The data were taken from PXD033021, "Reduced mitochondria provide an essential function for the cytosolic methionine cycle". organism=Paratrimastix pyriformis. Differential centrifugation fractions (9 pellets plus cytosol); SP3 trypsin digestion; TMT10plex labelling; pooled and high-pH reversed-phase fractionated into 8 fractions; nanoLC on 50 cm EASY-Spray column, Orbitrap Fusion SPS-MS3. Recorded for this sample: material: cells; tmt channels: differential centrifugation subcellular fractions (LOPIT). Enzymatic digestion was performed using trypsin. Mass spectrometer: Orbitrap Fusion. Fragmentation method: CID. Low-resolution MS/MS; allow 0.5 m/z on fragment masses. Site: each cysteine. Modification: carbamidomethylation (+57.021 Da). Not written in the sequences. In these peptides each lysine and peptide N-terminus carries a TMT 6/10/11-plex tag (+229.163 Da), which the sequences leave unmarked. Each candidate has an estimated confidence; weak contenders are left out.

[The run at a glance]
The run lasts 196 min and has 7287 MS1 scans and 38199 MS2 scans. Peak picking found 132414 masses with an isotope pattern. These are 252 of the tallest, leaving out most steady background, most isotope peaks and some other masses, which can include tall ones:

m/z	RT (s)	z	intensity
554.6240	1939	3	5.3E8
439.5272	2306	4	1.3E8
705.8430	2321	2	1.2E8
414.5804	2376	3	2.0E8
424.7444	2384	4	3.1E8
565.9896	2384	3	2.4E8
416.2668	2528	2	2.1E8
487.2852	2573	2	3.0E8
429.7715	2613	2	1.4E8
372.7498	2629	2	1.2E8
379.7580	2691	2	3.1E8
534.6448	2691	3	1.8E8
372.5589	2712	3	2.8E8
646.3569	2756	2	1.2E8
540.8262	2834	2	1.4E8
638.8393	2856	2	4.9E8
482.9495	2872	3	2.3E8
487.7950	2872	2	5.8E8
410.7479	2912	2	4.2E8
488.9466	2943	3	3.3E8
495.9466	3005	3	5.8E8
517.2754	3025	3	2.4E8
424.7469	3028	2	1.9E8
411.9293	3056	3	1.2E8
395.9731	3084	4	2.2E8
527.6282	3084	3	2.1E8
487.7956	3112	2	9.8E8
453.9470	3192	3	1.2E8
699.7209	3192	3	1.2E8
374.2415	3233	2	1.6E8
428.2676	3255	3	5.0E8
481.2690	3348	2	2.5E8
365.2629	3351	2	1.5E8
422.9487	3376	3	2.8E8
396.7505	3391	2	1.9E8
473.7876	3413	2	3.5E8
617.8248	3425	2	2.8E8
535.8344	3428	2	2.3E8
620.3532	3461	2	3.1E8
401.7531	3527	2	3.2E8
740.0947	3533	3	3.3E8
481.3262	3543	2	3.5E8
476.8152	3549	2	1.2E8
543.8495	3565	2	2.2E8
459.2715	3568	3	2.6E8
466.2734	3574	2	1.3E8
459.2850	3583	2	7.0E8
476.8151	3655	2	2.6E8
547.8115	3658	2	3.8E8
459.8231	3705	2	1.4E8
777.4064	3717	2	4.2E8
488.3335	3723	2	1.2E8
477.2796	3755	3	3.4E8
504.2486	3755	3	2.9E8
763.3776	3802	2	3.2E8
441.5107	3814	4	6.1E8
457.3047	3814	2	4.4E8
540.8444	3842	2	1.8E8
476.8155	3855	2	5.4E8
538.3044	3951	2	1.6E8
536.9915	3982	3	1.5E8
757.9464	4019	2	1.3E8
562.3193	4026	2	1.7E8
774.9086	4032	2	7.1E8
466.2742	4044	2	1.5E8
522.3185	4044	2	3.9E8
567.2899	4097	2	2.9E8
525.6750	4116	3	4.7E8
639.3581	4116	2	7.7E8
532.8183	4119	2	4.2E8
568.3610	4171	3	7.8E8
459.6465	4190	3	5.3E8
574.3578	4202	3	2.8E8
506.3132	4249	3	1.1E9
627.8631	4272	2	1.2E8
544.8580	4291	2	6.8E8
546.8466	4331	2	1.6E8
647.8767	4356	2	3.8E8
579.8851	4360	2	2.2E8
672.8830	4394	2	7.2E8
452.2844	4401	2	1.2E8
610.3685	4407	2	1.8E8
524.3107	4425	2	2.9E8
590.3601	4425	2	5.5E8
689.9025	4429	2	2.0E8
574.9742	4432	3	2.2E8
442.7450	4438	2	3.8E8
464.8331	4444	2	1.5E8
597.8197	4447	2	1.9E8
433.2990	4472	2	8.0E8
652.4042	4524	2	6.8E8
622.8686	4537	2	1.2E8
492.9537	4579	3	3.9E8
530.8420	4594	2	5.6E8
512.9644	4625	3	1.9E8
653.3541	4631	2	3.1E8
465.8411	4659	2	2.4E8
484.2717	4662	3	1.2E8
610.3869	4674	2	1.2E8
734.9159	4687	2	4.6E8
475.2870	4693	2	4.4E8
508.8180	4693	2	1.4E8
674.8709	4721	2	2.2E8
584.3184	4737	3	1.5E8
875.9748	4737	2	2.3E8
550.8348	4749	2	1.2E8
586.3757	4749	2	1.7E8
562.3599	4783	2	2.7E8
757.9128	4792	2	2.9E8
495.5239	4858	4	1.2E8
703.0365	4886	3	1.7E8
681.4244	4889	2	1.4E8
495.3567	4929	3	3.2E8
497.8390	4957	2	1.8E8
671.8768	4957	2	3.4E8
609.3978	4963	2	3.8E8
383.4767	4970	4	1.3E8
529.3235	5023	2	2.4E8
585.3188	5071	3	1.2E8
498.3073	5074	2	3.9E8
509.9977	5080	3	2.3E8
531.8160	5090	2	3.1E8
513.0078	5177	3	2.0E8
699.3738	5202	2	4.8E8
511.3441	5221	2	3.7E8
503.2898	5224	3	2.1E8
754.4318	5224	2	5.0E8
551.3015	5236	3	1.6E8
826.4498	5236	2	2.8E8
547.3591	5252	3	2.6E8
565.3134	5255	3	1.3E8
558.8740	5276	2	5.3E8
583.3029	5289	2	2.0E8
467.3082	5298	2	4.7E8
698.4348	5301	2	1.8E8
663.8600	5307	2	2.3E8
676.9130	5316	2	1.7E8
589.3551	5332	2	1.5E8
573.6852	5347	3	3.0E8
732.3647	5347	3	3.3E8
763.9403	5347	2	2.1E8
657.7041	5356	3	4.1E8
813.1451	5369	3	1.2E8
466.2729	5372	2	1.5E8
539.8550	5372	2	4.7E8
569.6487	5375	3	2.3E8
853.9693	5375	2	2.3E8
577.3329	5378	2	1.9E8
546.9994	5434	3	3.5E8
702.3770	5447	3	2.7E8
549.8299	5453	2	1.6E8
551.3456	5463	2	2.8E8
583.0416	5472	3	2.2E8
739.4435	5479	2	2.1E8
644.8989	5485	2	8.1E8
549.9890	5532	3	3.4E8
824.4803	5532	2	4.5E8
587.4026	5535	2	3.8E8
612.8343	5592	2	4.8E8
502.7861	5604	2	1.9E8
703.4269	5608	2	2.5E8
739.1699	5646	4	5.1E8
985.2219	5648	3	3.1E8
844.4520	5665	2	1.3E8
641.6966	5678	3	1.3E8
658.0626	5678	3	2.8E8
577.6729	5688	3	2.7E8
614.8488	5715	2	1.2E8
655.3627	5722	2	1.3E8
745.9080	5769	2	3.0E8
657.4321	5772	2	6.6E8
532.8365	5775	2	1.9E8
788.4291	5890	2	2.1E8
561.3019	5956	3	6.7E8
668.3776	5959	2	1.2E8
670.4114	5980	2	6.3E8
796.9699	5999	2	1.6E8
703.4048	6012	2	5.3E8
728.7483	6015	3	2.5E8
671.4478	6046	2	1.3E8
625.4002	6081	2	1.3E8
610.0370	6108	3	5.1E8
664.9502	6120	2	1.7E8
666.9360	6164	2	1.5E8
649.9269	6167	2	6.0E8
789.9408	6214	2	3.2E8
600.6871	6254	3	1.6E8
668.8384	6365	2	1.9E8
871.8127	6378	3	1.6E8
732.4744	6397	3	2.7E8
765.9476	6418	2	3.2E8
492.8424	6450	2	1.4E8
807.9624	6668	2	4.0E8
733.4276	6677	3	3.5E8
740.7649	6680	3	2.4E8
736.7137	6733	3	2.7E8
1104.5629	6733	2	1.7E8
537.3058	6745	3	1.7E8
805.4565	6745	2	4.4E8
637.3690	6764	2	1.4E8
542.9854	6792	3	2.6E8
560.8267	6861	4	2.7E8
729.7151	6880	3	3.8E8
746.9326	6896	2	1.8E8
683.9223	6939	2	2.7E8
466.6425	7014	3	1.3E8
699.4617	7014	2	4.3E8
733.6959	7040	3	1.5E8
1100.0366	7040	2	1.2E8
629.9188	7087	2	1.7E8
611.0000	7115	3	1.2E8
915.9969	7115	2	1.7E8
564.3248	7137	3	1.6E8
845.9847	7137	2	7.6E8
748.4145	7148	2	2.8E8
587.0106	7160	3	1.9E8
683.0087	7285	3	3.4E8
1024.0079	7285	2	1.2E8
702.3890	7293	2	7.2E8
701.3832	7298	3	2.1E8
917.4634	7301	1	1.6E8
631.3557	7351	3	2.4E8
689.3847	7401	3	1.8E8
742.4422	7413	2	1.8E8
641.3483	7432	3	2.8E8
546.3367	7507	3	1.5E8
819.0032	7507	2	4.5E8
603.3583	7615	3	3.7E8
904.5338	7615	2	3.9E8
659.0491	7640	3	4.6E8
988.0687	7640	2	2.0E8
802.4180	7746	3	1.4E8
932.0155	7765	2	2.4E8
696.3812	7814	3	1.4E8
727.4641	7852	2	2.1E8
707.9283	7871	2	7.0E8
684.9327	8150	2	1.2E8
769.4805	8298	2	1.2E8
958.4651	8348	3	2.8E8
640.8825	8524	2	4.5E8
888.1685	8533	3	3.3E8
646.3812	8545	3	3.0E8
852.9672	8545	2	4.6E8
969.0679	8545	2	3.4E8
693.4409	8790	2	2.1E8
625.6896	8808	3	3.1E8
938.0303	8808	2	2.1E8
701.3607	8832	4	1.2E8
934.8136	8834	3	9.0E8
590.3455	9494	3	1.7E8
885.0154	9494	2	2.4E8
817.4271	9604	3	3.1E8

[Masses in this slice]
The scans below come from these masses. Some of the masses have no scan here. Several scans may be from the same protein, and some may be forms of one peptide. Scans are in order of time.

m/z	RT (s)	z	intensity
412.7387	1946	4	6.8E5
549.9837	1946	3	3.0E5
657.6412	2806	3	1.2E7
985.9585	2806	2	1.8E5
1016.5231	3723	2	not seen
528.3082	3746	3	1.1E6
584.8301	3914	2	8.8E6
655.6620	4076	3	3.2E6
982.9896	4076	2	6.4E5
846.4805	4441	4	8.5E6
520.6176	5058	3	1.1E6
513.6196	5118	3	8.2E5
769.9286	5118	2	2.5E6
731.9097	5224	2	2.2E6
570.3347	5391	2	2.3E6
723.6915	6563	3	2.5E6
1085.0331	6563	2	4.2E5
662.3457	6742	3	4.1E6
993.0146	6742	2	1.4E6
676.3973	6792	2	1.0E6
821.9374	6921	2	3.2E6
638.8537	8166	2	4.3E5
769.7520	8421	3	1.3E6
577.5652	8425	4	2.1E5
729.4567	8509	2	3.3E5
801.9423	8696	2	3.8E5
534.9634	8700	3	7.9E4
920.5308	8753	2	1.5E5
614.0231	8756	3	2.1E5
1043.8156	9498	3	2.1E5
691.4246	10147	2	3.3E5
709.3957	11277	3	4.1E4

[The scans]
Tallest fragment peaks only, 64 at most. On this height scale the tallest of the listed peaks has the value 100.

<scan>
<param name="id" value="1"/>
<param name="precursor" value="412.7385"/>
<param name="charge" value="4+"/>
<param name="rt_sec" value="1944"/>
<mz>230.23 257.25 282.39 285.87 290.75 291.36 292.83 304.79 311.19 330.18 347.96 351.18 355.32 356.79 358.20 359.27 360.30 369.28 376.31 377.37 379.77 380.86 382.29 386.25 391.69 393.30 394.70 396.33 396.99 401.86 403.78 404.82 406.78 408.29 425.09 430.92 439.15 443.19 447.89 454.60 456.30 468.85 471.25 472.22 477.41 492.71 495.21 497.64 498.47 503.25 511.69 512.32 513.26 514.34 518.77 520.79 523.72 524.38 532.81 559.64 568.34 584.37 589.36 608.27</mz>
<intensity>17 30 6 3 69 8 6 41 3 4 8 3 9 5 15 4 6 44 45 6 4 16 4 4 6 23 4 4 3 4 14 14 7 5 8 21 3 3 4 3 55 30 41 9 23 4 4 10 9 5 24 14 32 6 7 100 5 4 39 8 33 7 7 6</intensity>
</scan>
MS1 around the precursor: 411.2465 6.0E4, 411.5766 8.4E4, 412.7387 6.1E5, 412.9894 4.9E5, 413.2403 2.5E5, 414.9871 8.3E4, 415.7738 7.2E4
Rank 1: QLHEAQQAHK
Posterior probability: 99%
Competing matches: none
Protein: DnaJ subfamily C member 7 (PAPYR_2266, A0ABQ8UT24)
Fragment matches: y2²⁺ = 257.25 | b3²⁺ or y6³⁺ = 304.79 | b1 = 358.20 | b4²⁺ = 369.28 | y1 = 376.31 | y1 iso1 = 377.37 | y8³⁺ = 393.30 | b5²⁺ = 404.82 | y6²⁺ = 456.30 | b6²⁺ = 468.85 | b2 = 471.25 | b2 iso1 = 472.22 | y2 = 513.26 | y2 iso1 = 514.34 | y7²⁺ = 520.79 | b7²⁺ = 532.81 | b8²⁺ = 568.34 | y3 = 584.37 | b3 = 608.27

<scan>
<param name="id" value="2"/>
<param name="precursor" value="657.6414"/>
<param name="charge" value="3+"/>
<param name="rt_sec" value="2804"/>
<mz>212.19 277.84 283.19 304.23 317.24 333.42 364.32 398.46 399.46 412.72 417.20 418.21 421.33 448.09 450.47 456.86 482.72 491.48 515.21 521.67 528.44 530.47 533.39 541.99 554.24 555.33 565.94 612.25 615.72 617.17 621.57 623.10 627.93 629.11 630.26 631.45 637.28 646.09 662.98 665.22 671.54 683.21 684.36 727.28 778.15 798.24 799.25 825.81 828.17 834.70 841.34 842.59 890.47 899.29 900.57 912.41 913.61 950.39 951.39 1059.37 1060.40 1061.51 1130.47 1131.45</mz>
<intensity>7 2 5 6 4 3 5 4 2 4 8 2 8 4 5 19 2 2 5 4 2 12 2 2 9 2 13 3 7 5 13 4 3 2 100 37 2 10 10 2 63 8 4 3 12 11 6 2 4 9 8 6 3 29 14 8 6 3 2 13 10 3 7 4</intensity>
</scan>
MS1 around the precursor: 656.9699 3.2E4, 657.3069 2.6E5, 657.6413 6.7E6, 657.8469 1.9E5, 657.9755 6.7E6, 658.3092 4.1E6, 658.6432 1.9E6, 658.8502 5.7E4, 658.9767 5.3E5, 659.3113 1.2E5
Rank 1: SPTDPNACTDEHIER
Posterior probability: 99%
Competing matches: none
Protein: Rho family small GTPase (PAPYR_1929, A0ABQ8URM4)
Fragment matches: y2 = 304.23 | b1 = 317.24 | y3 = 417.20 | y3 iso1 = 418.21 | b7²⁺ = 456.86 | b3 = 515.21 | y8²⁺ = 530.47 | y4 = 554.24 | y4 iso1 = 555.33 | y9²⁺ = 565.94 | b4-H2O = 612.25 | b4 = 630.26 | b4 iso1 = 631.45 | y5-H2O = 665.22 | y11²⁺ = 671.54 | y5 = 683.21 | y5 iso1 = 684.36 | b5 = 727.28 | b12²⁺ = 778.15 | y6 = 798.24 | y6 iso1 = 799.25 | b13²⁺ = 834.70 | b6 = 841.34 | y7 or b14²⁺ = 899.29 | b7 = 912.41 | y8 = 1059.37 | y8 iso1 = 1060.40 | y9 = 1130.47 | y9 iso1 = 1131.45

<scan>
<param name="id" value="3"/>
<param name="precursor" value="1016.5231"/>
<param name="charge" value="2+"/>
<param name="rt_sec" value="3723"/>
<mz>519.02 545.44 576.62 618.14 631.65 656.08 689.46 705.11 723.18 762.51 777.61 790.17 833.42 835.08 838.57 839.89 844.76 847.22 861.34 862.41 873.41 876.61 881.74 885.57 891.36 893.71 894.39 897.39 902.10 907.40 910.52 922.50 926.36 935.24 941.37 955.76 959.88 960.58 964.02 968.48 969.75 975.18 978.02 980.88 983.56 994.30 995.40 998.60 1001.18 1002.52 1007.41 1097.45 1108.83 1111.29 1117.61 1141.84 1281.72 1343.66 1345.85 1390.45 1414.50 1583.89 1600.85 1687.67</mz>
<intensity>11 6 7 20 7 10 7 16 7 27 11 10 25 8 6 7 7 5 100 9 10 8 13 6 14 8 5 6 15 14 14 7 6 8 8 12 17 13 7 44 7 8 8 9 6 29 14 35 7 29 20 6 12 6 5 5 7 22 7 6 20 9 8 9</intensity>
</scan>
Rank 1: DSSVATTEPAPTATTTPR
Posterior probability: 99%
Competing matches: none
Protein: WWE domain-containing protein (PAPYR_10033, A0ABQ8UAN2)
Fragment matches: b3 = 519.02 | b4 = 618.14 | b6 = 790.17 | b7-H2O = 873.41 | b7 = 891.36 | y9-H2O = 897.39 | y10-H2O = 994.30 | y10-H2O iso1 = 995.40 | b8-H2O = 1002.52 | prec-H2O²⁺ = 1007.41 | b9 = 1117.61 | y13 = 1343.66 | y14 = 1414.50 | y16 = 1600.85 | y17 = 1687.67

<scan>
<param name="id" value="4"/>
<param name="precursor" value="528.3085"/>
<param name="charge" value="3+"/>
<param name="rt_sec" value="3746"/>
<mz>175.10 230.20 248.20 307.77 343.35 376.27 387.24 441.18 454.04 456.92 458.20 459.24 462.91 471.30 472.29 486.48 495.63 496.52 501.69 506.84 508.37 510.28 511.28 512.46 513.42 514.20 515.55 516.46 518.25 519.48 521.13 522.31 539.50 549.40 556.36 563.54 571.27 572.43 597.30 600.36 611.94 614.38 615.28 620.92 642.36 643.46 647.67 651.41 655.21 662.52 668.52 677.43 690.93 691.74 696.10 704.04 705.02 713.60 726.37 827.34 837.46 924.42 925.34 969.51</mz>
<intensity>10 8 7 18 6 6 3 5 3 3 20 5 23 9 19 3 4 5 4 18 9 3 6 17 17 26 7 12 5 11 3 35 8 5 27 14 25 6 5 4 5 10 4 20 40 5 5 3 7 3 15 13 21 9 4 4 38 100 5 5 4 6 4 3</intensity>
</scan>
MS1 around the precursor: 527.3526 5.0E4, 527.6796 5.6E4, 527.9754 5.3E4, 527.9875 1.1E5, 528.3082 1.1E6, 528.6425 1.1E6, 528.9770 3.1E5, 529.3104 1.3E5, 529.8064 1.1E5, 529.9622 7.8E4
Rank 1: LEVAPTERPSVR
Posterior probability: 99%
Competing matches: none
Protein: TmcB/TmcC TPR repeats domain-containing protein (PAPYR_5647, A0ABQ8UHF3)
Fragment matches: y1 = 175.10 | y5²⁺ = 307.77 | y4-NH3 = 441.18 | y4 = 458.20 | y4 iso1 = 459.24 | y8²⁺ = 471.30 | b2 = 472.29 | y9²⁺ = 506.84 | prec-H2O³⁺ = 522.31 | y10²⁺ = 556.36 | b8²⁺ = 563.54 | b3 = 571.27 | b3 iso1 = 572.43 | y5-NH3 = 597.30 | y5 = 614.38 | y5 iso1 = 615.28 | y11²⁺ = 620.92 | b4 = 642.36 | b4 iso1 = 643.46 | b11²⁺ = 705.02 | y6-NH3 = 726.37 | y8-NH3 = 924.42 | y8-NH3 iso1 = 925.34 | b7 = 969.51

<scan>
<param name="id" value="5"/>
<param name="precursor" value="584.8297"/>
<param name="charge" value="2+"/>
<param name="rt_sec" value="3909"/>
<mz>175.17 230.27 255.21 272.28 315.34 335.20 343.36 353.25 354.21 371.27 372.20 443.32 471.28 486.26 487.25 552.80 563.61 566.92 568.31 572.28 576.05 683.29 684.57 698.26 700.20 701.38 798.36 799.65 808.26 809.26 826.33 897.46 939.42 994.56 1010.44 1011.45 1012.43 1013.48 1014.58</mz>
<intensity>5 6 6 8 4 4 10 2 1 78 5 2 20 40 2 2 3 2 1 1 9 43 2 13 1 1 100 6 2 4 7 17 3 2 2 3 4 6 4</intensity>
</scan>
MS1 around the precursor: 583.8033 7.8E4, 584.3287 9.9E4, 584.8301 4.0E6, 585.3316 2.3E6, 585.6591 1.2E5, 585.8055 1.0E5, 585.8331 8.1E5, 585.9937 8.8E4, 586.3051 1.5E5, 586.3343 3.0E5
Rank 1: LQPDDVPR
Posterior probability: 99%
Competing matches: none
Protein: 1-phosphatidylinositol-3-phosphate 5-kinase (PAPYR_8462, A0ABQ8UHQ3)
Fragment matches: y1 = 175.17 | y2-NH3 = 255.21 | y2 = 272.28 | a1 = 315.34 | b1 = 343.36 | y3-H2O = 353.25 | y3 = 371.27 | y3 iso1 = 372.20 | a2 = 443.32 | b2 = 471.28 | y4 = 486.26 | y4 iso1 = 487.25 | b3 = 568.31 | prec-H2O²⁺ = 576.05 | b4 = 683.29 | y6 = 698.26 | b5 = 798.36 | y7-NH3 = 809.26 | y7 = 826.33 | b6 = 897.46 | b7 = 994.56

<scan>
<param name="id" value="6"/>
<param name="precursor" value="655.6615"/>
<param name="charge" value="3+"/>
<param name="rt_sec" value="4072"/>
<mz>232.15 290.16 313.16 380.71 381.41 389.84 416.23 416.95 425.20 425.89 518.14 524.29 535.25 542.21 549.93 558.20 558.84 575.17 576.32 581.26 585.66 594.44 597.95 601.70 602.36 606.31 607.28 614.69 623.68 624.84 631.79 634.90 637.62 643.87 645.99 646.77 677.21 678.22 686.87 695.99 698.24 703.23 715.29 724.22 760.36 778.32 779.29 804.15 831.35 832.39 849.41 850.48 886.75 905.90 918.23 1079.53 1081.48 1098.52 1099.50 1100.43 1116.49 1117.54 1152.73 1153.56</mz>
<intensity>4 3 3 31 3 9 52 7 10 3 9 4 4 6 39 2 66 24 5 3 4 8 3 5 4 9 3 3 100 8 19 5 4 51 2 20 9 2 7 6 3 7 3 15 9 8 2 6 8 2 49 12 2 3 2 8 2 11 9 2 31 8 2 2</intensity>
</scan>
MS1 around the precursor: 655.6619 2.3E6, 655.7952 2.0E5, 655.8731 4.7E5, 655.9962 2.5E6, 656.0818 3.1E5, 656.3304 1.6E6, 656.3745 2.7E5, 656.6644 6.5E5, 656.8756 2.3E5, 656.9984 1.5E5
Rank 1: AYAAATAPTNTQGPMDR
Posterior probability: 99%
Competing matches: none
Protein: Uncharacterized protein (PAPYR_2384, A0ABQ8UR65)
Fragment matches: y2 = 290.16 | b6²⁺ = 389.84 | b7²⁺ = 425.20 | y4 = 518.14 | b9²⁺ = 524.29 | b3 = 535.25 | y5-NH3 = 558.20 | y10²⁺ = 558.84 | y5 = 575.17 | y5 iso1 = 576.32 | b10²⁺ = 581.26 | y11²⁺ = 594.44 | b4 = 606.31 | b4 iso1 = 607.28 | b11²⁺ = 631.79 | b5 = 677.21 | b5 iso1 = 678.22 | b12-H2O²⁺ = 686.87 | y6 = 703.23 | b13²⁺ = 724.22 | b6-H2O = 760.36 | b6 = 778.32 | b6 iso1 = 779.29 | b7-H2O = 831.35 | b7-H2O iso1 = 832.39 | b7 = 849.41 | b7 iso1 = 850.48 | y10 = 1116.49 | y10 iso1 = 1117.54

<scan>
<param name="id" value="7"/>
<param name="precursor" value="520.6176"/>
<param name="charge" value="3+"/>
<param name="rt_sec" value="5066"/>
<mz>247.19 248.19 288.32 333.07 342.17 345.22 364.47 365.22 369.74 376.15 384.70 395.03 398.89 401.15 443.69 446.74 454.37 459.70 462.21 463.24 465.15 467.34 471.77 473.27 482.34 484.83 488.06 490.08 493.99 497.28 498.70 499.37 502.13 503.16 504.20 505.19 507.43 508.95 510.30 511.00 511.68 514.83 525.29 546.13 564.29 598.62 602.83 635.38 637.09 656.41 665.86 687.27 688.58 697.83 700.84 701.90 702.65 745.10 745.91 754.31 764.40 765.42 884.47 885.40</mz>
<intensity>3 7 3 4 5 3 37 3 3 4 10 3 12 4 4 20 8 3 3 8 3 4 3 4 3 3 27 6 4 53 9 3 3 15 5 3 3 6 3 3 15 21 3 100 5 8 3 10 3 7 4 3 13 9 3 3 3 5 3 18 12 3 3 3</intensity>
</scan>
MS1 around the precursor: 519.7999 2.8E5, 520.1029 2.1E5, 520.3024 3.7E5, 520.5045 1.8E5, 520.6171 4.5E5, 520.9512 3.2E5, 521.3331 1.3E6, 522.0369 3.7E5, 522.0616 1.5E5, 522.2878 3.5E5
Rank 1: DHSNIEAYLLR
Posterior probability: 90%
Competing matches: none
Protein: DnaJ subfamily C member 7 (PAPYR_2266, A0ABQ8UT24)
Fragment matches: y2 = 288.32 | b1 = 345.22 | b5²⁺ = 398.89 | y3 = 401.15 | b6²⁺ = 463.24 | b2 = 482.34 | b7²⁺ = 498.70 | prec-H2O³⁺ = 514.83 | y4-H2O = 546.13 | y4 = 564.29 | y5 = 635.38 | y6 = 764.40 | y6 iso1 = 765.42

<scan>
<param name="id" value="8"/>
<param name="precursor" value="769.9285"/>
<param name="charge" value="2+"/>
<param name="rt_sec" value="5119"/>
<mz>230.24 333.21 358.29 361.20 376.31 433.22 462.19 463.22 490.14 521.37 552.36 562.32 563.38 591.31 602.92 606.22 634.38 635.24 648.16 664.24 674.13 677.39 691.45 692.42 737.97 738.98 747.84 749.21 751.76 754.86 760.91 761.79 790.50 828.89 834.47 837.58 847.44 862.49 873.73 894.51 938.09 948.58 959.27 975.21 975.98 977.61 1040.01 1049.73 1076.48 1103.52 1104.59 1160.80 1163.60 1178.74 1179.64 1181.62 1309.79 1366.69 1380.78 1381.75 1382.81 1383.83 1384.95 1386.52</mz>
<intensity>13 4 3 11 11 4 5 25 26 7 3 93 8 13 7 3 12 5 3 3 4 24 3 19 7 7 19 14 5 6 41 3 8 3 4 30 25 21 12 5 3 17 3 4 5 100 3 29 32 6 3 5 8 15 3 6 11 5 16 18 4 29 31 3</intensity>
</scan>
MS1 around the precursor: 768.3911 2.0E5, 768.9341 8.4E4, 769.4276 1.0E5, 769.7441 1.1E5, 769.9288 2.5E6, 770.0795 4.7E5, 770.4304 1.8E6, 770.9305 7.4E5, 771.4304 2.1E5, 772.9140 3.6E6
Rank 1: METTGLDVSK
Posterior probability: 99%
Competing matches: none
Protein: WWE domain-containing protein (PAPYR_10033, A0ABQ8UAN2)
Fragment matches: a1 = 333.21 | y1-H2O = 358.29 | b1 = 361.20 | y1 = 376.31 | a2 = 462.19 | y2 = 463.22 | b2 = 490.14 | y3 = 562.32 | b3 = 591.31 | a4 = 664.24 | y4 = 677.39 | b4 = 692.42 | b5 = 749.21 | prec-H2O²⁺ = 760.91 | y5 = 790.50 | a6 = 834.47 | y6 = 847.44 | b6 = 862.49 | y7 = 948.58 | b7 = 977.61 | y8 = 1049.73 | b8 = 1076.48 | b9 = 1163.60 | y9 = 1178.74 | y9 iso1 = 1179.64

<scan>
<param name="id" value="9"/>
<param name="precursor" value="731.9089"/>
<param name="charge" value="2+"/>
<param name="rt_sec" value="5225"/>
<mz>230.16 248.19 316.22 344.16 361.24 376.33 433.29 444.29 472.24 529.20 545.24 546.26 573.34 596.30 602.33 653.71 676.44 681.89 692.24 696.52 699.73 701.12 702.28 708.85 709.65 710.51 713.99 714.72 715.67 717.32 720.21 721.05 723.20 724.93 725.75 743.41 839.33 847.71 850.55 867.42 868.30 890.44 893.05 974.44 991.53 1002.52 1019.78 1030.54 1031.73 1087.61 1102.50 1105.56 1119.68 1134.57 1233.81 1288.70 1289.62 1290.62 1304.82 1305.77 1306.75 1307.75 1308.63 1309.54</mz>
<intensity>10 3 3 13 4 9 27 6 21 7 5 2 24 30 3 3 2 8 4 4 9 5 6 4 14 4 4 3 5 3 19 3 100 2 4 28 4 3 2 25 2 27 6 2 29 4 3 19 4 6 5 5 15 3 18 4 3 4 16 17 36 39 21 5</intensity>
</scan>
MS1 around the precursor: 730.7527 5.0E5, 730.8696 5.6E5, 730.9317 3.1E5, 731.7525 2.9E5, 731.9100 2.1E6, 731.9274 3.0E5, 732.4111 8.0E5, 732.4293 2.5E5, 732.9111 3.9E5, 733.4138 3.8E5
Rank 1: NQTFFYGK
Posterior probability: 99%
Competing matches: none
Protein: Glutathione synthetase (PAPYR_1875, A0ABQ8URH2)
Fragment matches: a1 = 316.22 | b1 = 344.16 | y1 = 376.33 | y2 = 433.29 | a2 = 444.29 | b2 = 472.24 | a3 = 545.24 | b3 = 573.34 | y3 = 596.30 | b4-H2O = 702.28 | prec-H2O²⁺ = 723.20 | y4 = 743.41 | b5-NH3 = 850.55 | b5 = 867.42 | b5 iso1 = 868.30 | y5 = 890.44 | y6-NH3 = 974.44 | y6 = 991.53 | a6 = 1002.52 | b6 = 1030.54 | b6 iso1 = 1031.73 | b7 = 1087.61 | y7-NH3 = 1102.50 | y7 = 1119.68

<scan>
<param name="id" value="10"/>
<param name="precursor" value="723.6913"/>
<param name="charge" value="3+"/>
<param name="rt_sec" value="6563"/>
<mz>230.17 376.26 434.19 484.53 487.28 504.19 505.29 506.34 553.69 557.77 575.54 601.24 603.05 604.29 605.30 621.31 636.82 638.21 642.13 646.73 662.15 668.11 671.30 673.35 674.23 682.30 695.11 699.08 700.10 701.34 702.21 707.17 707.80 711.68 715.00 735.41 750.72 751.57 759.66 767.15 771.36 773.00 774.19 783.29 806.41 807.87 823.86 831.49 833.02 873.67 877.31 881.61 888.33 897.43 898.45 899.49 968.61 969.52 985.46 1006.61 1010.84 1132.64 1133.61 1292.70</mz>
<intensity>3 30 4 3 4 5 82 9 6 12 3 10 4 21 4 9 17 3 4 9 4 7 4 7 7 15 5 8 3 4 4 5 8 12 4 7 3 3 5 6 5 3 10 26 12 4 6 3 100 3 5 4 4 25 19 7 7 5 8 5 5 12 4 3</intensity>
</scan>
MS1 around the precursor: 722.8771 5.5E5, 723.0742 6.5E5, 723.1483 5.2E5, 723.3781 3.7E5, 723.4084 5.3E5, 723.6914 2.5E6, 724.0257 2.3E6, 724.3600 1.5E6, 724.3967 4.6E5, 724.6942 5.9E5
Rank 1: DYINYSFCASDVEK
Posterior probability: 99%
Competing matches: none
Protein: FZ domain-containing protein (PAPYR_1904, A0ABQ8UTU3)
Fragment matches: y1 = 376.26 | y2-H2O = 487.28 | y2 = 505.29 | y2 iso1 = 506.34 | b7-H2O²⁺ = 557.77 | y3 = 604.29 | y3 iso1 = 605.30 | b3 = 621.31 | b8²⁺ = 646.73 | b9-H2O²⁺ = 673.35 | b9²⁺ = 682.30 | y4-H2O = 701.34 | b4 = 735.41 | b11²⁺ = 783.29 | y5 = 806.41 | b12-H2O²⁺ = 823.86 | y12²⁺ = 831.49 | b12²⁺ = 833.02 | b13-H2O²⁺ = 888.33 | b13²⁺ = 897.43 | b6 = 985.46 | b7 = 1132.64 | b7 iso1 = 1133.61 | b8 = 1292.70

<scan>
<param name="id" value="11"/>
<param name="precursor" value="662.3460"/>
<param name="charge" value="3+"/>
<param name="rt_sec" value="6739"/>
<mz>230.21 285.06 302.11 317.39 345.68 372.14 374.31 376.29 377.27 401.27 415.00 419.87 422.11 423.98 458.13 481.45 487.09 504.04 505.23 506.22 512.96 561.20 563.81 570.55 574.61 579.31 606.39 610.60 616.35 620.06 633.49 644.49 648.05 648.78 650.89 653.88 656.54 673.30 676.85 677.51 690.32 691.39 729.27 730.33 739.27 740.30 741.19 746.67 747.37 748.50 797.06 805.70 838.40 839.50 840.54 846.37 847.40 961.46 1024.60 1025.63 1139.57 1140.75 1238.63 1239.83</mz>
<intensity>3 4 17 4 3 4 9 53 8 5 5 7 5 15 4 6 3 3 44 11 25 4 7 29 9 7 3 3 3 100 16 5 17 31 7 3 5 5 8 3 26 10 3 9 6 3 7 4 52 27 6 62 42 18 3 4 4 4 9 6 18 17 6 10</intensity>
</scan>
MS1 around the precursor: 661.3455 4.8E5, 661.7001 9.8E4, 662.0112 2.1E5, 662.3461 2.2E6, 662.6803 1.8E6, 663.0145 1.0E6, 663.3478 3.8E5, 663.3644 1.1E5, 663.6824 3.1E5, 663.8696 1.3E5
Rank 1: TTFCVWDVGGQEK
Posterior probability: 99%
Competing matches: none
Protein: ADP-ribosylation factor 1 (PAPYR_5958, A0ABQ8UJ82)
Fragment matches: y3²⁺ = 317.39 | y4²⁺ = 345.68 | y5²⁺ = 374.31 | y1 = 376.29 | y1 iso1 = 377.27 | y6²⁺ = 423.98 | y7²⁺ = 481.45 | y2 = 505.23 | y2 iso1 = 506.22 | b6²⁺ = 512.96 | b7²⁺ = 570.55 | y8²⁺ = 574.61 | b3 = 579.31 | y3-NH3 = 616.35 | b8²⁺ = 620.06 | y3 = 633.49 | b9²⁺ = 648.78 | prec-H2O³⁺ = 656.54 | y4-NH3 = 673.30 | b10²⁺ = 676.85 | y4 = 690.32 | y4 iso1 = 691.39 | y5-NH3 = 730.33 | b4 = 739.27 | b4 iso1 = 740.30 | y5 = 747.37 | y5 iso1 = 748.50 | b12²⁺ = 805.70 | b5 = 838.40 | b5 iso1 = 839.50 | y6 = 846.37 | y7 = 961.46 | b6 = 1024.60 | b6 iso1 = 1025.63 | b7 = 1139.57 | b8 = 1238.63

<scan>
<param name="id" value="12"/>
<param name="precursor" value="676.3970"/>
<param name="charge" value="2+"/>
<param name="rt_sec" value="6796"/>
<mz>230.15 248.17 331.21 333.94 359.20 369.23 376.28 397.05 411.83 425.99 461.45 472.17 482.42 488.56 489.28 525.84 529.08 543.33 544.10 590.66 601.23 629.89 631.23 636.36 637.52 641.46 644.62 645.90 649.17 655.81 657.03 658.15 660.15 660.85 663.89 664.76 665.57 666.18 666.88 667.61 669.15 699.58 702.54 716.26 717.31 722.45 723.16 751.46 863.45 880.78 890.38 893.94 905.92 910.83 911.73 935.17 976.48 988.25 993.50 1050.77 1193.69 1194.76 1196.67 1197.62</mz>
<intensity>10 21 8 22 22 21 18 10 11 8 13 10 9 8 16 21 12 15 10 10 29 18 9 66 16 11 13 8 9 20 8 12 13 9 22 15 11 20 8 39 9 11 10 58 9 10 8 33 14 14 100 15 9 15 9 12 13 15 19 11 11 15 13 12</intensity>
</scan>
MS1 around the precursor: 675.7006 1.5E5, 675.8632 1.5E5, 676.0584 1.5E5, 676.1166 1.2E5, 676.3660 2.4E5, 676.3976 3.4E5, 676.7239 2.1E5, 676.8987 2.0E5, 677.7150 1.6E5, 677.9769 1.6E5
Rank 1: ELEDFLK
Posterior probability: 99%
Competing matches: none
Protein: DNA2/NAM7 helicase-like C-terminal domain-containing protein (PAPYR_10072, A0ABQ8UDZ3)
Fragment matches: a1 = 331.21 | b1 or y1-NH3 = 359.20 | y1 or y4²⁺ = 376.28 | b2 = 472.17 | y2 = 489.28 | b3 = 601.23 | y3 = 636.36 | y3 iso1 = 637.52 | prec-H2O²⁺ = 667.61 | b4 = 716.26 | b4 iso1 = 717.31 | y4 = 751.46 | b5 or y5-NH3 = 863.45 | b6 = 976.48 | y6 = 993.50

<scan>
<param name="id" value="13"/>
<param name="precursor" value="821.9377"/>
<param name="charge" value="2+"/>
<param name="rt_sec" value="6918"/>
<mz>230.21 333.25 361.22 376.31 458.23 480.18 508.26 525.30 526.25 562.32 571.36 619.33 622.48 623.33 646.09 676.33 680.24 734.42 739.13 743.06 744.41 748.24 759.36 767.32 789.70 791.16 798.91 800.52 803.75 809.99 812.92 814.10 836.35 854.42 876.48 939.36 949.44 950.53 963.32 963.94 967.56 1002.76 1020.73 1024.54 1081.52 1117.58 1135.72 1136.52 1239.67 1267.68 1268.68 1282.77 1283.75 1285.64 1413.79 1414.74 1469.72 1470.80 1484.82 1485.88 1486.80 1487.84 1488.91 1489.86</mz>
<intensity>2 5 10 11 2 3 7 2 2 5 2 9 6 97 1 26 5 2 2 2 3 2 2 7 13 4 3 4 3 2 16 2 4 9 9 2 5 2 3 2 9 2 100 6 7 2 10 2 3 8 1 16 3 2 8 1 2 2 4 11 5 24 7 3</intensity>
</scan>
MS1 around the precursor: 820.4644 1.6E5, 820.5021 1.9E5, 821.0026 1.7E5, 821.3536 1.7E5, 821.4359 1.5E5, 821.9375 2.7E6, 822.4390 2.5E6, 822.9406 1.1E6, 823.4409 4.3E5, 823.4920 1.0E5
Rank 1: no reliable match

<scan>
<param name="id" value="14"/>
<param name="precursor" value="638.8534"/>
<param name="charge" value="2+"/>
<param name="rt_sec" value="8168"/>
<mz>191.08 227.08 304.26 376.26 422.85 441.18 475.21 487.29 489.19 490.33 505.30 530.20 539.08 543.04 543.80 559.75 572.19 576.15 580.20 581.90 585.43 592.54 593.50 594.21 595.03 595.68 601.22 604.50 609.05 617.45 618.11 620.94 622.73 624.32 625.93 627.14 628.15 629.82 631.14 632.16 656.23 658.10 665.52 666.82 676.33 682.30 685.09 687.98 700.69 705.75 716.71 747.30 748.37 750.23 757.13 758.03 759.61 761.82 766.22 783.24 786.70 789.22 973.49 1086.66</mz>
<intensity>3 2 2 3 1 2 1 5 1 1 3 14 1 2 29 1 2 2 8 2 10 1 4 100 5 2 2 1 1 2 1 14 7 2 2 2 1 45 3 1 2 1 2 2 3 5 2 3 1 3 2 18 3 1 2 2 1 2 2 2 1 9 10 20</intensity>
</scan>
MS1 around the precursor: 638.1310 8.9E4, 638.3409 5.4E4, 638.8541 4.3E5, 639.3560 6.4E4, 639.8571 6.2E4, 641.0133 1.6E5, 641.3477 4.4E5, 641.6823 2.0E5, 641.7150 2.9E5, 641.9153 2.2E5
Rank 1: AFLDAPELTA
Posterior probability: 99%
Competing matches: none
Protein: Glutathione synthetase (PAPYR_1875, A0ABQ8URH2)
Fragment matches: y2 = 191.08 | y5 = 530.20 | y6 = 601.22 | prec-H2O²⁺ = 629.82 | b4 = 676.33 | b5 = 747.30 | b5 iso1 = 748.37 | b7 = 973.49 | b8 = 1086.66

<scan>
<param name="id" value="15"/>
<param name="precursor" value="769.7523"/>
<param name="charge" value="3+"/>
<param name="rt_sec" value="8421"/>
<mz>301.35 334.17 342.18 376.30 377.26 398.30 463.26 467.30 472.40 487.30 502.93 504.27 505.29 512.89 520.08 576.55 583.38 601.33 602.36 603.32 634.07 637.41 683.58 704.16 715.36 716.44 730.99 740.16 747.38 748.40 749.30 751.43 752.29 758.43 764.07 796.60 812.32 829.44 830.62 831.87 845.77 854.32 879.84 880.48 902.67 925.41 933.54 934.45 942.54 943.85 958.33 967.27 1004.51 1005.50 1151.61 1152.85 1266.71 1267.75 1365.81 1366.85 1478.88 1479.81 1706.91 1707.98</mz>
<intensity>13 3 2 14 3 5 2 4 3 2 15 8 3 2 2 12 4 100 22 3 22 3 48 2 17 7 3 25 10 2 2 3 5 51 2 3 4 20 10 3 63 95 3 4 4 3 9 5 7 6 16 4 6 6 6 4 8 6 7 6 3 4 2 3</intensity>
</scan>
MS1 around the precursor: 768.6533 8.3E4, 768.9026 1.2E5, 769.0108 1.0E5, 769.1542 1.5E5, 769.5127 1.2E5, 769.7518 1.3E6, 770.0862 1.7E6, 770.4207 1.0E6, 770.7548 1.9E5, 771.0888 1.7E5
Rank 1: FQEIGEAFDVLNNPQK
Posterior probability: 99%
Competing matches: none
Protein: DnaJ subfamily C member 7 (PAPYR_2266, A0ABQ8UT24)
Fragment matches: y3²⁺ = 301.35 | y1 = 376.30 | b1 = 377.26 | b7²⁺ = 502.93 | y2 = 504.27 | b2 = 505.29 | b8²⁺ = 576.55 | y3-H2O = 583.38 | y3 = 601.33 | y3 iso1 = 602.36 | b9²⁺ = 634.07 | b10²⁺ = 683.58 | y4 = 715.36 | y4 iso1 = 716.44 | b11-H2O²⁺ = 730.99 | b11²⁺ = 740.16 | b4 = 747.38 | b4 iso1 = 748.40 | y11²⁺ = 752.29 | y5 = 829.44 | y5 iso1 = 830.62 | b13²⁺ = 854.32 | y6-NH3 = 925.41 | b6 = 933.54 | b6 iso1 = 934.45 | y6 = 942.54 | b7 = 1004.51 | b8 = 1151.61 | b9 = 1266.71 | b9 iso1 = 1267.75 | b10 = 1365.81 | b10 iso1 = 1366.85 | b11 = 1478.88 | b13 = 1706.91 | b13 iso1 = 1707.98

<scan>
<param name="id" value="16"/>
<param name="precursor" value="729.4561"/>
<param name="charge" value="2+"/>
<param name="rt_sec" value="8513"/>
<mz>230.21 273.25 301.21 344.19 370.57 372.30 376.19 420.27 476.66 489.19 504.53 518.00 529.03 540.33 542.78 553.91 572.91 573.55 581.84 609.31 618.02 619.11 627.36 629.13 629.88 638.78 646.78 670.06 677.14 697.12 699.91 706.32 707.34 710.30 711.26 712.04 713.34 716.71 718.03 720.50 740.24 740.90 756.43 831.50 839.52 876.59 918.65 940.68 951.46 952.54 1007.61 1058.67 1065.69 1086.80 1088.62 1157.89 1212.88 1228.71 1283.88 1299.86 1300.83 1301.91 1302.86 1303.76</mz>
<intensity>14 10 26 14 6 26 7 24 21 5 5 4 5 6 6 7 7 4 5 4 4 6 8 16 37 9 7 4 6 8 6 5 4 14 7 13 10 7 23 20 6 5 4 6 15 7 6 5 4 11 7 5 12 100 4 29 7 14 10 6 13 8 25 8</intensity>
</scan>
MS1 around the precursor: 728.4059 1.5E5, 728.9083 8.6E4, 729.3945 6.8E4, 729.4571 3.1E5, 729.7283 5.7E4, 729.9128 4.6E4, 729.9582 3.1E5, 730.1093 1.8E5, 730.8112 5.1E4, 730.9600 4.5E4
Rank 1: AAPASLVLLFAR
Posterior probability: 99%
Competing matches: none
Protein: Uncharacterized protein (PAPYR_4926, A0ABQ8UK01)
Fragment matches: a1 = 273.25 | b1 = 301.21 | a2 = 344.19 | b2 = 372.30 | y3-NH3 = 376.19 | y4-NH3 = 489.19 | b4 = 540.33 | b5-H2O = 609.31 | b5 = 627.36 | prec-H2O²⁺ = 720.50 | y7 = 831.50 | b7 = 839.52 | y8 = 918.65 | b8 = 952.54 | b9 = 1065.69 | y10 = 1086.80 | y11 = 1157.89 | b10 = 1212.88 | b11 = 1283.88

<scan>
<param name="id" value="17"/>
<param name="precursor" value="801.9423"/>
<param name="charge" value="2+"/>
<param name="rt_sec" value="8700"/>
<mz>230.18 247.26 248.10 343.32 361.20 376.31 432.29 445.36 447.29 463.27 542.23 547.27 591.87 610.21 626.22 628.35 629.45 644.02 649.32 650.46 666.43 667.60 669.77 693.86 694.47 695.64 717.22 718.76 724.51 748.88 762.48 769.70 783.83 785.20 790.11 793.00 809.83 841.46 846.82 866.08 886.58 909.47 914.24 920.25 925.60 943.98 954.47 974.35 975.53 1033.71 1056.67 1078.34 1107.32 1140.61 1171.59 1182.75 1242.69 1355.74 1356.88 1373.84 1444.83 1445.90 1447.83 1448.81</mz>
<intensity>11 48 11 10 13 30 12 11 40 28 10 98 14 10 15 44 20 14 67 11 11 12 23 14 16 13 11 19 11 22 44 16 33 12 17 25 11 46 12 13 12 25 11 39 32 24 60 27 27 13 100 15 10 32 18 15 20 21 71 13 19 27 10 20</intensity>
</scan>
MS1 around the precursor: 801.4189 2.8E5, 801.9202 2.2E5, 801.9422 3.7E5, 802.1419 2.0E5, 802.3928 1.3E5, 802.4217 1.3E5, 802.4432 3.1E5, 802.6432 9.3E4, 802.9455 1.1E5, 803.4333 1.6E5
Rank 1: MADFFIWSK
Posterior probability: 99%
Competing matches: none
Protein: Uncharacterized protein (PAPYR_4674, A0ABQ8UJG4)
Fragment matches: b1 = 361.20 | y1 = 376.31 | b2 = 432.29 | y2-H2O = 445.36 | y2 = 463.27 | b3 = 547.27 | y3 = 649.32 | y3 iso1 = 650.46 | b4 = 694.47 | y4 = 762.48 | prec-H2O²⁺ = 793.00 | b5 = 841.46 | y5 = 909.47 | b6 = 954.47 | y6 = 1056.67 | b7 = 1140.61 | y7 = 1171.59 | y8 = 1242.69

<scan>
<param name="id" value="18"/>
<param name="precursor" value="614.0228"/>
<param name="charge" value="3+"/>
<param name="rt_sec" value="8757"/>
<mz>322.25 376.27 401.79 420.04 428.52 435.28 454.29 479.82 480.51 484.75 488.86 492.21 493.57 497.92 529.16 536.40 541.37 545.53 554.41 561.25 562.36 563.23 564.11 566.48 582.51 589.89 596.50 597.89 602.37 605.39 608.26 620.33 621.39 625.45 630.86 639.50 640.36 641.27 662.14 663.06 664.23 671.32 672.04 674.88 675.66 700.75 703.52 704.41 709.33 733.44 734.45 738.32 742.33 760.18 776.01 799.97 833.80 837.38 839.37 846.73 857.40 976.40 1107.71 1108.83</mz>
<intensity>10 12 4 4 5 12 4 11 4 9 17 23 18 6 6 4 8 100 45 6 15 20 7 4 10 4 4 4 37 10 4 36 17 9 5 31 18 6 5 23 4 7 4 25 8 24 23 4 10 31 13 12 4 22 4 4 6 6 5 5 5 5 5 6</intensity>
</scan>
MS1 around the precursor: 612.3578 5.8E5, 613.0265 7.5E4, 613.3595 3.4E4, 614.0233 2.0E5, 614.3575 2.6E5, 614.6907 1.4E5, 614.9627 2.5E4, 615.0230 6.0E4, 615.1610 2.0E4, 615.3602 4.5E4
Rank 1: FLATTGSSLIGAGLFR
Posterior probability: 99%
Competing matches: none
Protein: Uncharacterized protein (PAPYR_2217, A0ABQ8UPU9)
Fragment matches: y2 = 322.25 | y3 = 435.28 | b8-H2O²⁺ = 488.86 | y4 = 492.21 | b8²⁺ = 497.92 | b9-H2O²⁺ = 545.53 | b9²⁺ = 554.41 | y5 = 563.23 | y5 iso1 = 564.11 | y12²⁺ = 589.89 | y6-H2O = 602.37 | y6 = 620.33 | y6 iso1 = 621.39 | b11²⁺ = 639.50 | b12²⁺ = 674.88 | b13²⁺ = 703.52 | y7 = 733.44 | y7 iso1 = 734.45 | b14²⁺ = 760.18 | b9 = 1107.71

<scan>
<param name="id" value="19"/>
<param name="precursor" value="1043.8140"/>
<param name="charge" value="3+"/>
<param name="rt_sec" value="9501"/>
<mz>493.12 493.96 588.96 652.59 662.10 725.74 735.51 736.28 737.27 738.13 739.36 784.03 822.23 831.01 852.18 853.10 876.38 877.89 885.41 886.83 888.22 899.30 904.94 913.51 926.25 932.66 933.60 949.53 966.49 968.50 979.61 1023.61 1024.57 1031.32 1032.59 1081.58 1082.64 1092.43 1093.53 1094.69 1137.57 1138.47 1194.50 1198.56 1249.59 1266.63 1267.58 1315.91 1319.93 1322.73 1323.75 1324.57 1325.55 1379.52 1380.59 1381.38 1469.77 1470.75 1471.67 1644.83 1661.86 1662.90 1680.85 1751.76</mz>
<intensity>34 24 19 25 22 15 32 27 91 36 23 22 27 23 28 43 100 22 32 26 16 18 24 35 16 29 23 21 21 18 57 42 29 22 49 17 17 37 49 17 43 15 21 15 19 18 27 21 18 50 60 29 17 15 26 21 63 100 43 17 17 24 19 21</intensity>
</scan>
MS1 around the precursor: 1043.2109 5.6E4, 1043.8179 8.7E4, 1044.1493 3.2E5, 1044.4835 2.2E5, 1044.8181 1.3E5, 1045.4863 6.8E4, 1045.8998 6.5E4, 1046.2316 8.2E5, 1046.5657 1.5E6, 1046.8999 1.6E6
Rank 1: CGGDCSLLTEFPLALENGNDPFSACR
Posterior probability: 99%
Competing matches: none
Protein: FZ domain-containing protein (PAPYR_1904, A0ABQ8UTU3)
Fragment matches: y4 = 493.12 | b10²⁺ = 662.10 | y13²⁺ = 725.74 | y6 = 737.27 | y6 iso1 = 738.13 | y15²⁺ = 831.01 | b14²⁺ = 876.38 | b15²⁺ = 932.66 | y8-NH3 = 949.53 | y8 = 966.49 | b7 = 979.61 | y9 = 1023.61 | y9 iso1 = 1024.57 | b8 = 1092.43 | y10 = 1137.57 | y10 iso1 = 1138.47 | y11-NH3 = 1249.59 | y11 = 1266.63 | b10 = 1322.73 | y12 = 1379.52 | b11 = 1469.77 | b13-H2O = 1661.86

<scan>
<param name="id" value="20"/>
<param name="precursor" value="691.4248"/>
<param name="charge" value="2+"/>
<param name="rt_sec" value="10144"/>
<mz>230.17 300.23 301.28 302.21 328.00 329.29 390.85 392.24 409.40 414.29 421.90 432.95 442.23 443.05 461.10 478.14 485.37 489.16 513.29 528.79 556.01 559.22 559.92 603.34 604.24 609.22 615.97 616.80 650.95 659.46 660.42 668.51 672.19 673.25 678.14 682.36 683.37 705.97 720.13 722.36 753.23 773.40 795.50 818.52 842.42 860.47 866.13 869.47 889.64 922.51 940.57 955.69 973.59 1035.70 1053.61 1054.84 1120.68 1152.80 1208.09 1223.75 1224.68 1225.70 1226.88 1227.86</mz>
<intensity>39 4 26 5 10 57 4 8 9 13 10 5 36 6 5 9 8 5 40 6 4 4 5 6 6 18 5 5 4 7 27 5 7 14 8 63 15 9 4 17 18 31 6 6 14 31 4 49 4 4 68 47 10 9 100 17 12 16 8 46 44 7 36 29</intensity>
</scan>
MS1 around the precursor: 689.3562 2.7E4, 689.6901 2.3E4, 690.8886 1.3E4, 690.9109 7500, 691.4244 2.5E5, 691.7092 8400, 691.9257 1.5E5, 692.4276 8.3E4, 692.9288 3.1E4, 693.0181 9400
Rank 1: VLAFLSIFSR
Posterior probability: 99%
Competing matches: none
Protein: YeeE/YedE family protein (PAPYR_10562, A0ABQ8U5M0)
Fragment matches: a1 = 301.28 | b1 = 329.29 | y3-NH3 = 392.24 | a2 = 414.29 | b2 = 442.23 | b2 iso1 = 443.05 | a3 = 485.37 | b3 = 513.29 | y5 = 609.22 | b4 = 660.42 | prec-H2O²⁺ = 682.36 | y6 = 722.36 | b5 = 773.40 | b6-H2O = 842.42 | b6 = 860.47 | y7 = 869.47 | y8-H2O = 922.51 | y8 = 940.57 | b7 = 973.59 | y9 = 1053.61 | b8 = 1120.68

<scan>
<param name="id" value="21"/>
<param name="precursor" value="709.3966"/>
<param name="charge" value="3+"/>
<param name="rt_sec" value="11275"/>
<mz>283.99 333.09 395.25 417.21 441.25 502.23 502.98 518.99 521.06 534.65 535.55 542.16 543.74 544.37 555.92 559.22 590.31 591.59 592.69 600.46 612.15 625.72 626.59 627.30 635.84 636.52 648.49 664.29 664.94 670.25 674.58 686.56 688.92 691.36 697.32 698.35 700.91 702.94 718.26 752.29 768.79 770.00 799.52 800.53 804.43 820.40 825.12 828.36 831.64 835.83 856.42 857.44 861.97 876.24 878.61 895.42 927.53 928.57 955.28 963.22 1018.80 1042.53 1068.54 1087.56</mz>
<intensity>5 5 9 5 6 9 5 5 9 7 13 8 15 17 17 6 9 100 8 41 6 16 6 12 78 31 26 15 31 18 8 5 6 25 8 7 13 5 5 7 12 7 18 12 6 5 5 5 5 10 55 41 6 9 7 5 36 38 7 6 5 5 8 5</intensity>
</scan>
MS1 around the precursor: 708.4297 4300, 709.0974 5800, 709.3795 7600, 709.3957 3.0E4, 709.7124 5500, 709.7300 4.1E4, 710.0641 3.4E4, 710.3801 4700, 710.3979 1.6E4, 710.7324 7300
Rank 1: DDPIWETLAGPLSTLLR
Posterior probability: 75%
Competing matches: none
Protein: Uncharacterized protein (PAPYR_4926, A0ABQ8UK01), if the peptide is right
Fragment matches: y4 = 502.23 | y10²⁺ = 521.06 | b7²⁺ = 543.74 | b8-H2O²⁺ = 591.59 | b8²⁺ = 600.46 | y12²⁺ or b9²⁺ = 635.84 | b10²⁺ = 664.29 | b4 = 670.25 | y7 = 799.52 | y7 iso1 = 800.53 | b5 or y8 = 856.42 | y9 = 927.53 | b7-H2O = 1068.54

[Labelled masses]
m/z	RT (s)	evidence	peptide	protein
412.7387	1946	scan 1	QLHEAQQAHK	DnaJ subfamily C member 7 (A0ABQ8UT24)
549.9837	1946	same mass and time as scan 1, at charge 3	QLHEAQQAHK	DnaJ subfamily C member 7 (A0ABQ8UT24)
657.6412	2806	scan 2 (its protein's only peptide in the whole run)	SPTDPNACTDEHIER	Rho family small GTPase (A0ABQ8URM4) (rests on one peptide)
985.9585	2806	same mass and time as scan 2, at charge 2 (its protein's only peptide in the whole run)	SPTDPNACTDEHIER	Rho family small GTPase (A0ABQ8URM4) (rests on one peptide)
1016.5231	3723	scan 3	DSSVATTEPAPTATTTPR	WWE domain-containing protein (A0ABQ8UAN2)
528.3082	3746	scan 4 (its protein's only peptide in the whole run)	LEVAPTERPSVR	TmcB/TmcC TPR repeats domain-containing protein (A0ABQ8UHF3) (rests on one peptide)
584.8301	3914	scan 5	LQPDDVPR	1-phosphatidylinositol-3-phosphate 5-kinase (A0ABQ8UHQ3)
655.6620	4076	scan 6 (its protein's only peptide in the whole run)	AYAAATAPTNTQGPMDR	Uncharacterized protein (A0ABQ8UR65) (rests on one peptide)
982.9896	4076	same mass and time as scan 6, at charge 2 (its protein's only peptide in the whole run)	AYAAATAPTNTQGPMDR	Uncharacterized protein (A0ABQ8UR65) (rests on one peptide)
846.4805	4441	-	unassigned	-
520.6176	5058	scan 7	DHSNIEAYLLR	DnaJ subfamily C member 7 (A0ABQ8UT24)
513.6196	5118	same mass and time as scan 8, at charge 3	METTGLDVSK	WWE domain-containing protein (A0ABQ8UAN2)
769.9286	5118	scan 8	METTGLDVSK	WWE domain-containing protein (A0ABQ8UAN2)
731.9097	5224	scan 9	NQTFFYGK	Glutathione synthetase (A0ABQ8URH2)
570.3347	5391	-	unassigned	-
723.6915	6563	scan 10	DYINYSFCASDVEK	FZ domain-containing protein (A0ABQ8UTU3)
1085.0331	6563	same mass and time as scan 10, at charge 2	DYINYSFCASDVEK	FZ domain-containing protein (A0ABQ8UTU3)
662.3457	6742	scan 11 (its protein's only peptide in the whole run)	TTFCVWDVGGQEK	ADP-ribosylation factor 1 (A0ABQ8UJ82) (rests on one peptide)
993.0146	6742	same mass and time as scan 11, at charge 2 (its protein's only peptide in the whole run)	TTFCVWDVGGQEK	ADP-ribosylation factor 1 (A0ABQ8UJ82) (rests on one peptide)
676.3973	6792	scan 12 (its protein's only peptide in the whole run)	ELEDFLK	DNA2/NAM7 helicase-like C-terminal domain-containing protein (A0ABQ8UDZ3) (rests on one peptide)
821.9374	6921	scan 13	unassigned	-
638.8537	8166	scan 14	AFLDAPELTA	Glutathione synthetase (A0ABQ8URH2)
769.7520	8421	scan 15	FQEIGEAFDVLNNPQK	DnaJ subfamily C member 7 (A0ABQ8UT24)
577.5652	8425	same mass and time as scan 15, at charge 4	FQEIGEAFDVLNNPQK	DnaJ subfamily C member 7 (A0ABQ8UT24)
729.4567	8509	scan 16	AAPASLVLLFAR	Uncharacterized protein (A0ABQ8UK01)
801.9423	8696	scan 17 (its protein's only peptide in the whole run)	MADFFIWSK	Uncharacterized protein (A0ABQ8UJG4) (rests on one peptide)
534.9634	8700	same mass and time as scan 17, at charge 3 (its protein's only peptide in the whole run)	MADFFIWSK	Uncharacterized protein (A0ABQ8UJG4) (rests on one peptide)
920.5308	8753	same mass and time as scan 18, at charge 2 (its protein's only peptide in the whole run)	FLATTGSSLIGAGLFR	Uncharacterized protein (A0ABQ8UPU9) (rests on one peptide)
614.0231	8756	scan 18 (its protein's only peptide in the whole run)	FLATTGSSLIGAGLFR	Uncharacterized protein (A0ABQ8UPU9) (rests on one peptide)
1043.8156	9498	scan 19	CGGDCSLLTEFPLALENGNDPFSACR	FZ domain-containing protein (A0ABQ8UTU3)
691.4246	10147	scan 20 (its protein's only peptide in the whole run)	VLAFLSIFSR	YeeE/YedE family protein (A0ABQ8U5M0) (rests on one peptide)
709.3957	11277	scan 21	DDPIWETLAGPLSTLLR (uncertain)	Uncharacterized protein (A0ABQ8UK01), if the peptide is right

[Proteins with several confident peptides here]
- Scans 1, 7 and 15: 3 peptides of DnaJ subfamily C member 7 (PAPYR_2266, A0ABQ8UT24). These scans cover residues 212-222, 373-382 and 434-449 of its 1709 residues.
- Scans 3 and 8: 2 peptides of WWE domain-containing protein (PAPYR_10033, A0ABQ8UAN2). These scans cover residues 51-60 and 551-568 of its 656 residues.
- Scans 9 and 14: 2 peptides of Glutathione synthetase (PAPYR_1875, A0ABQ8URH2). These scans cover residues 14-21 and 589-598 of its 598 residues.
- Scans 10 and 19: 2 peptides of FZ domain-containing protein (PAPYR_1904, A0ABQ8UTU3). These scans cover residues 24-63 of its 173 residues.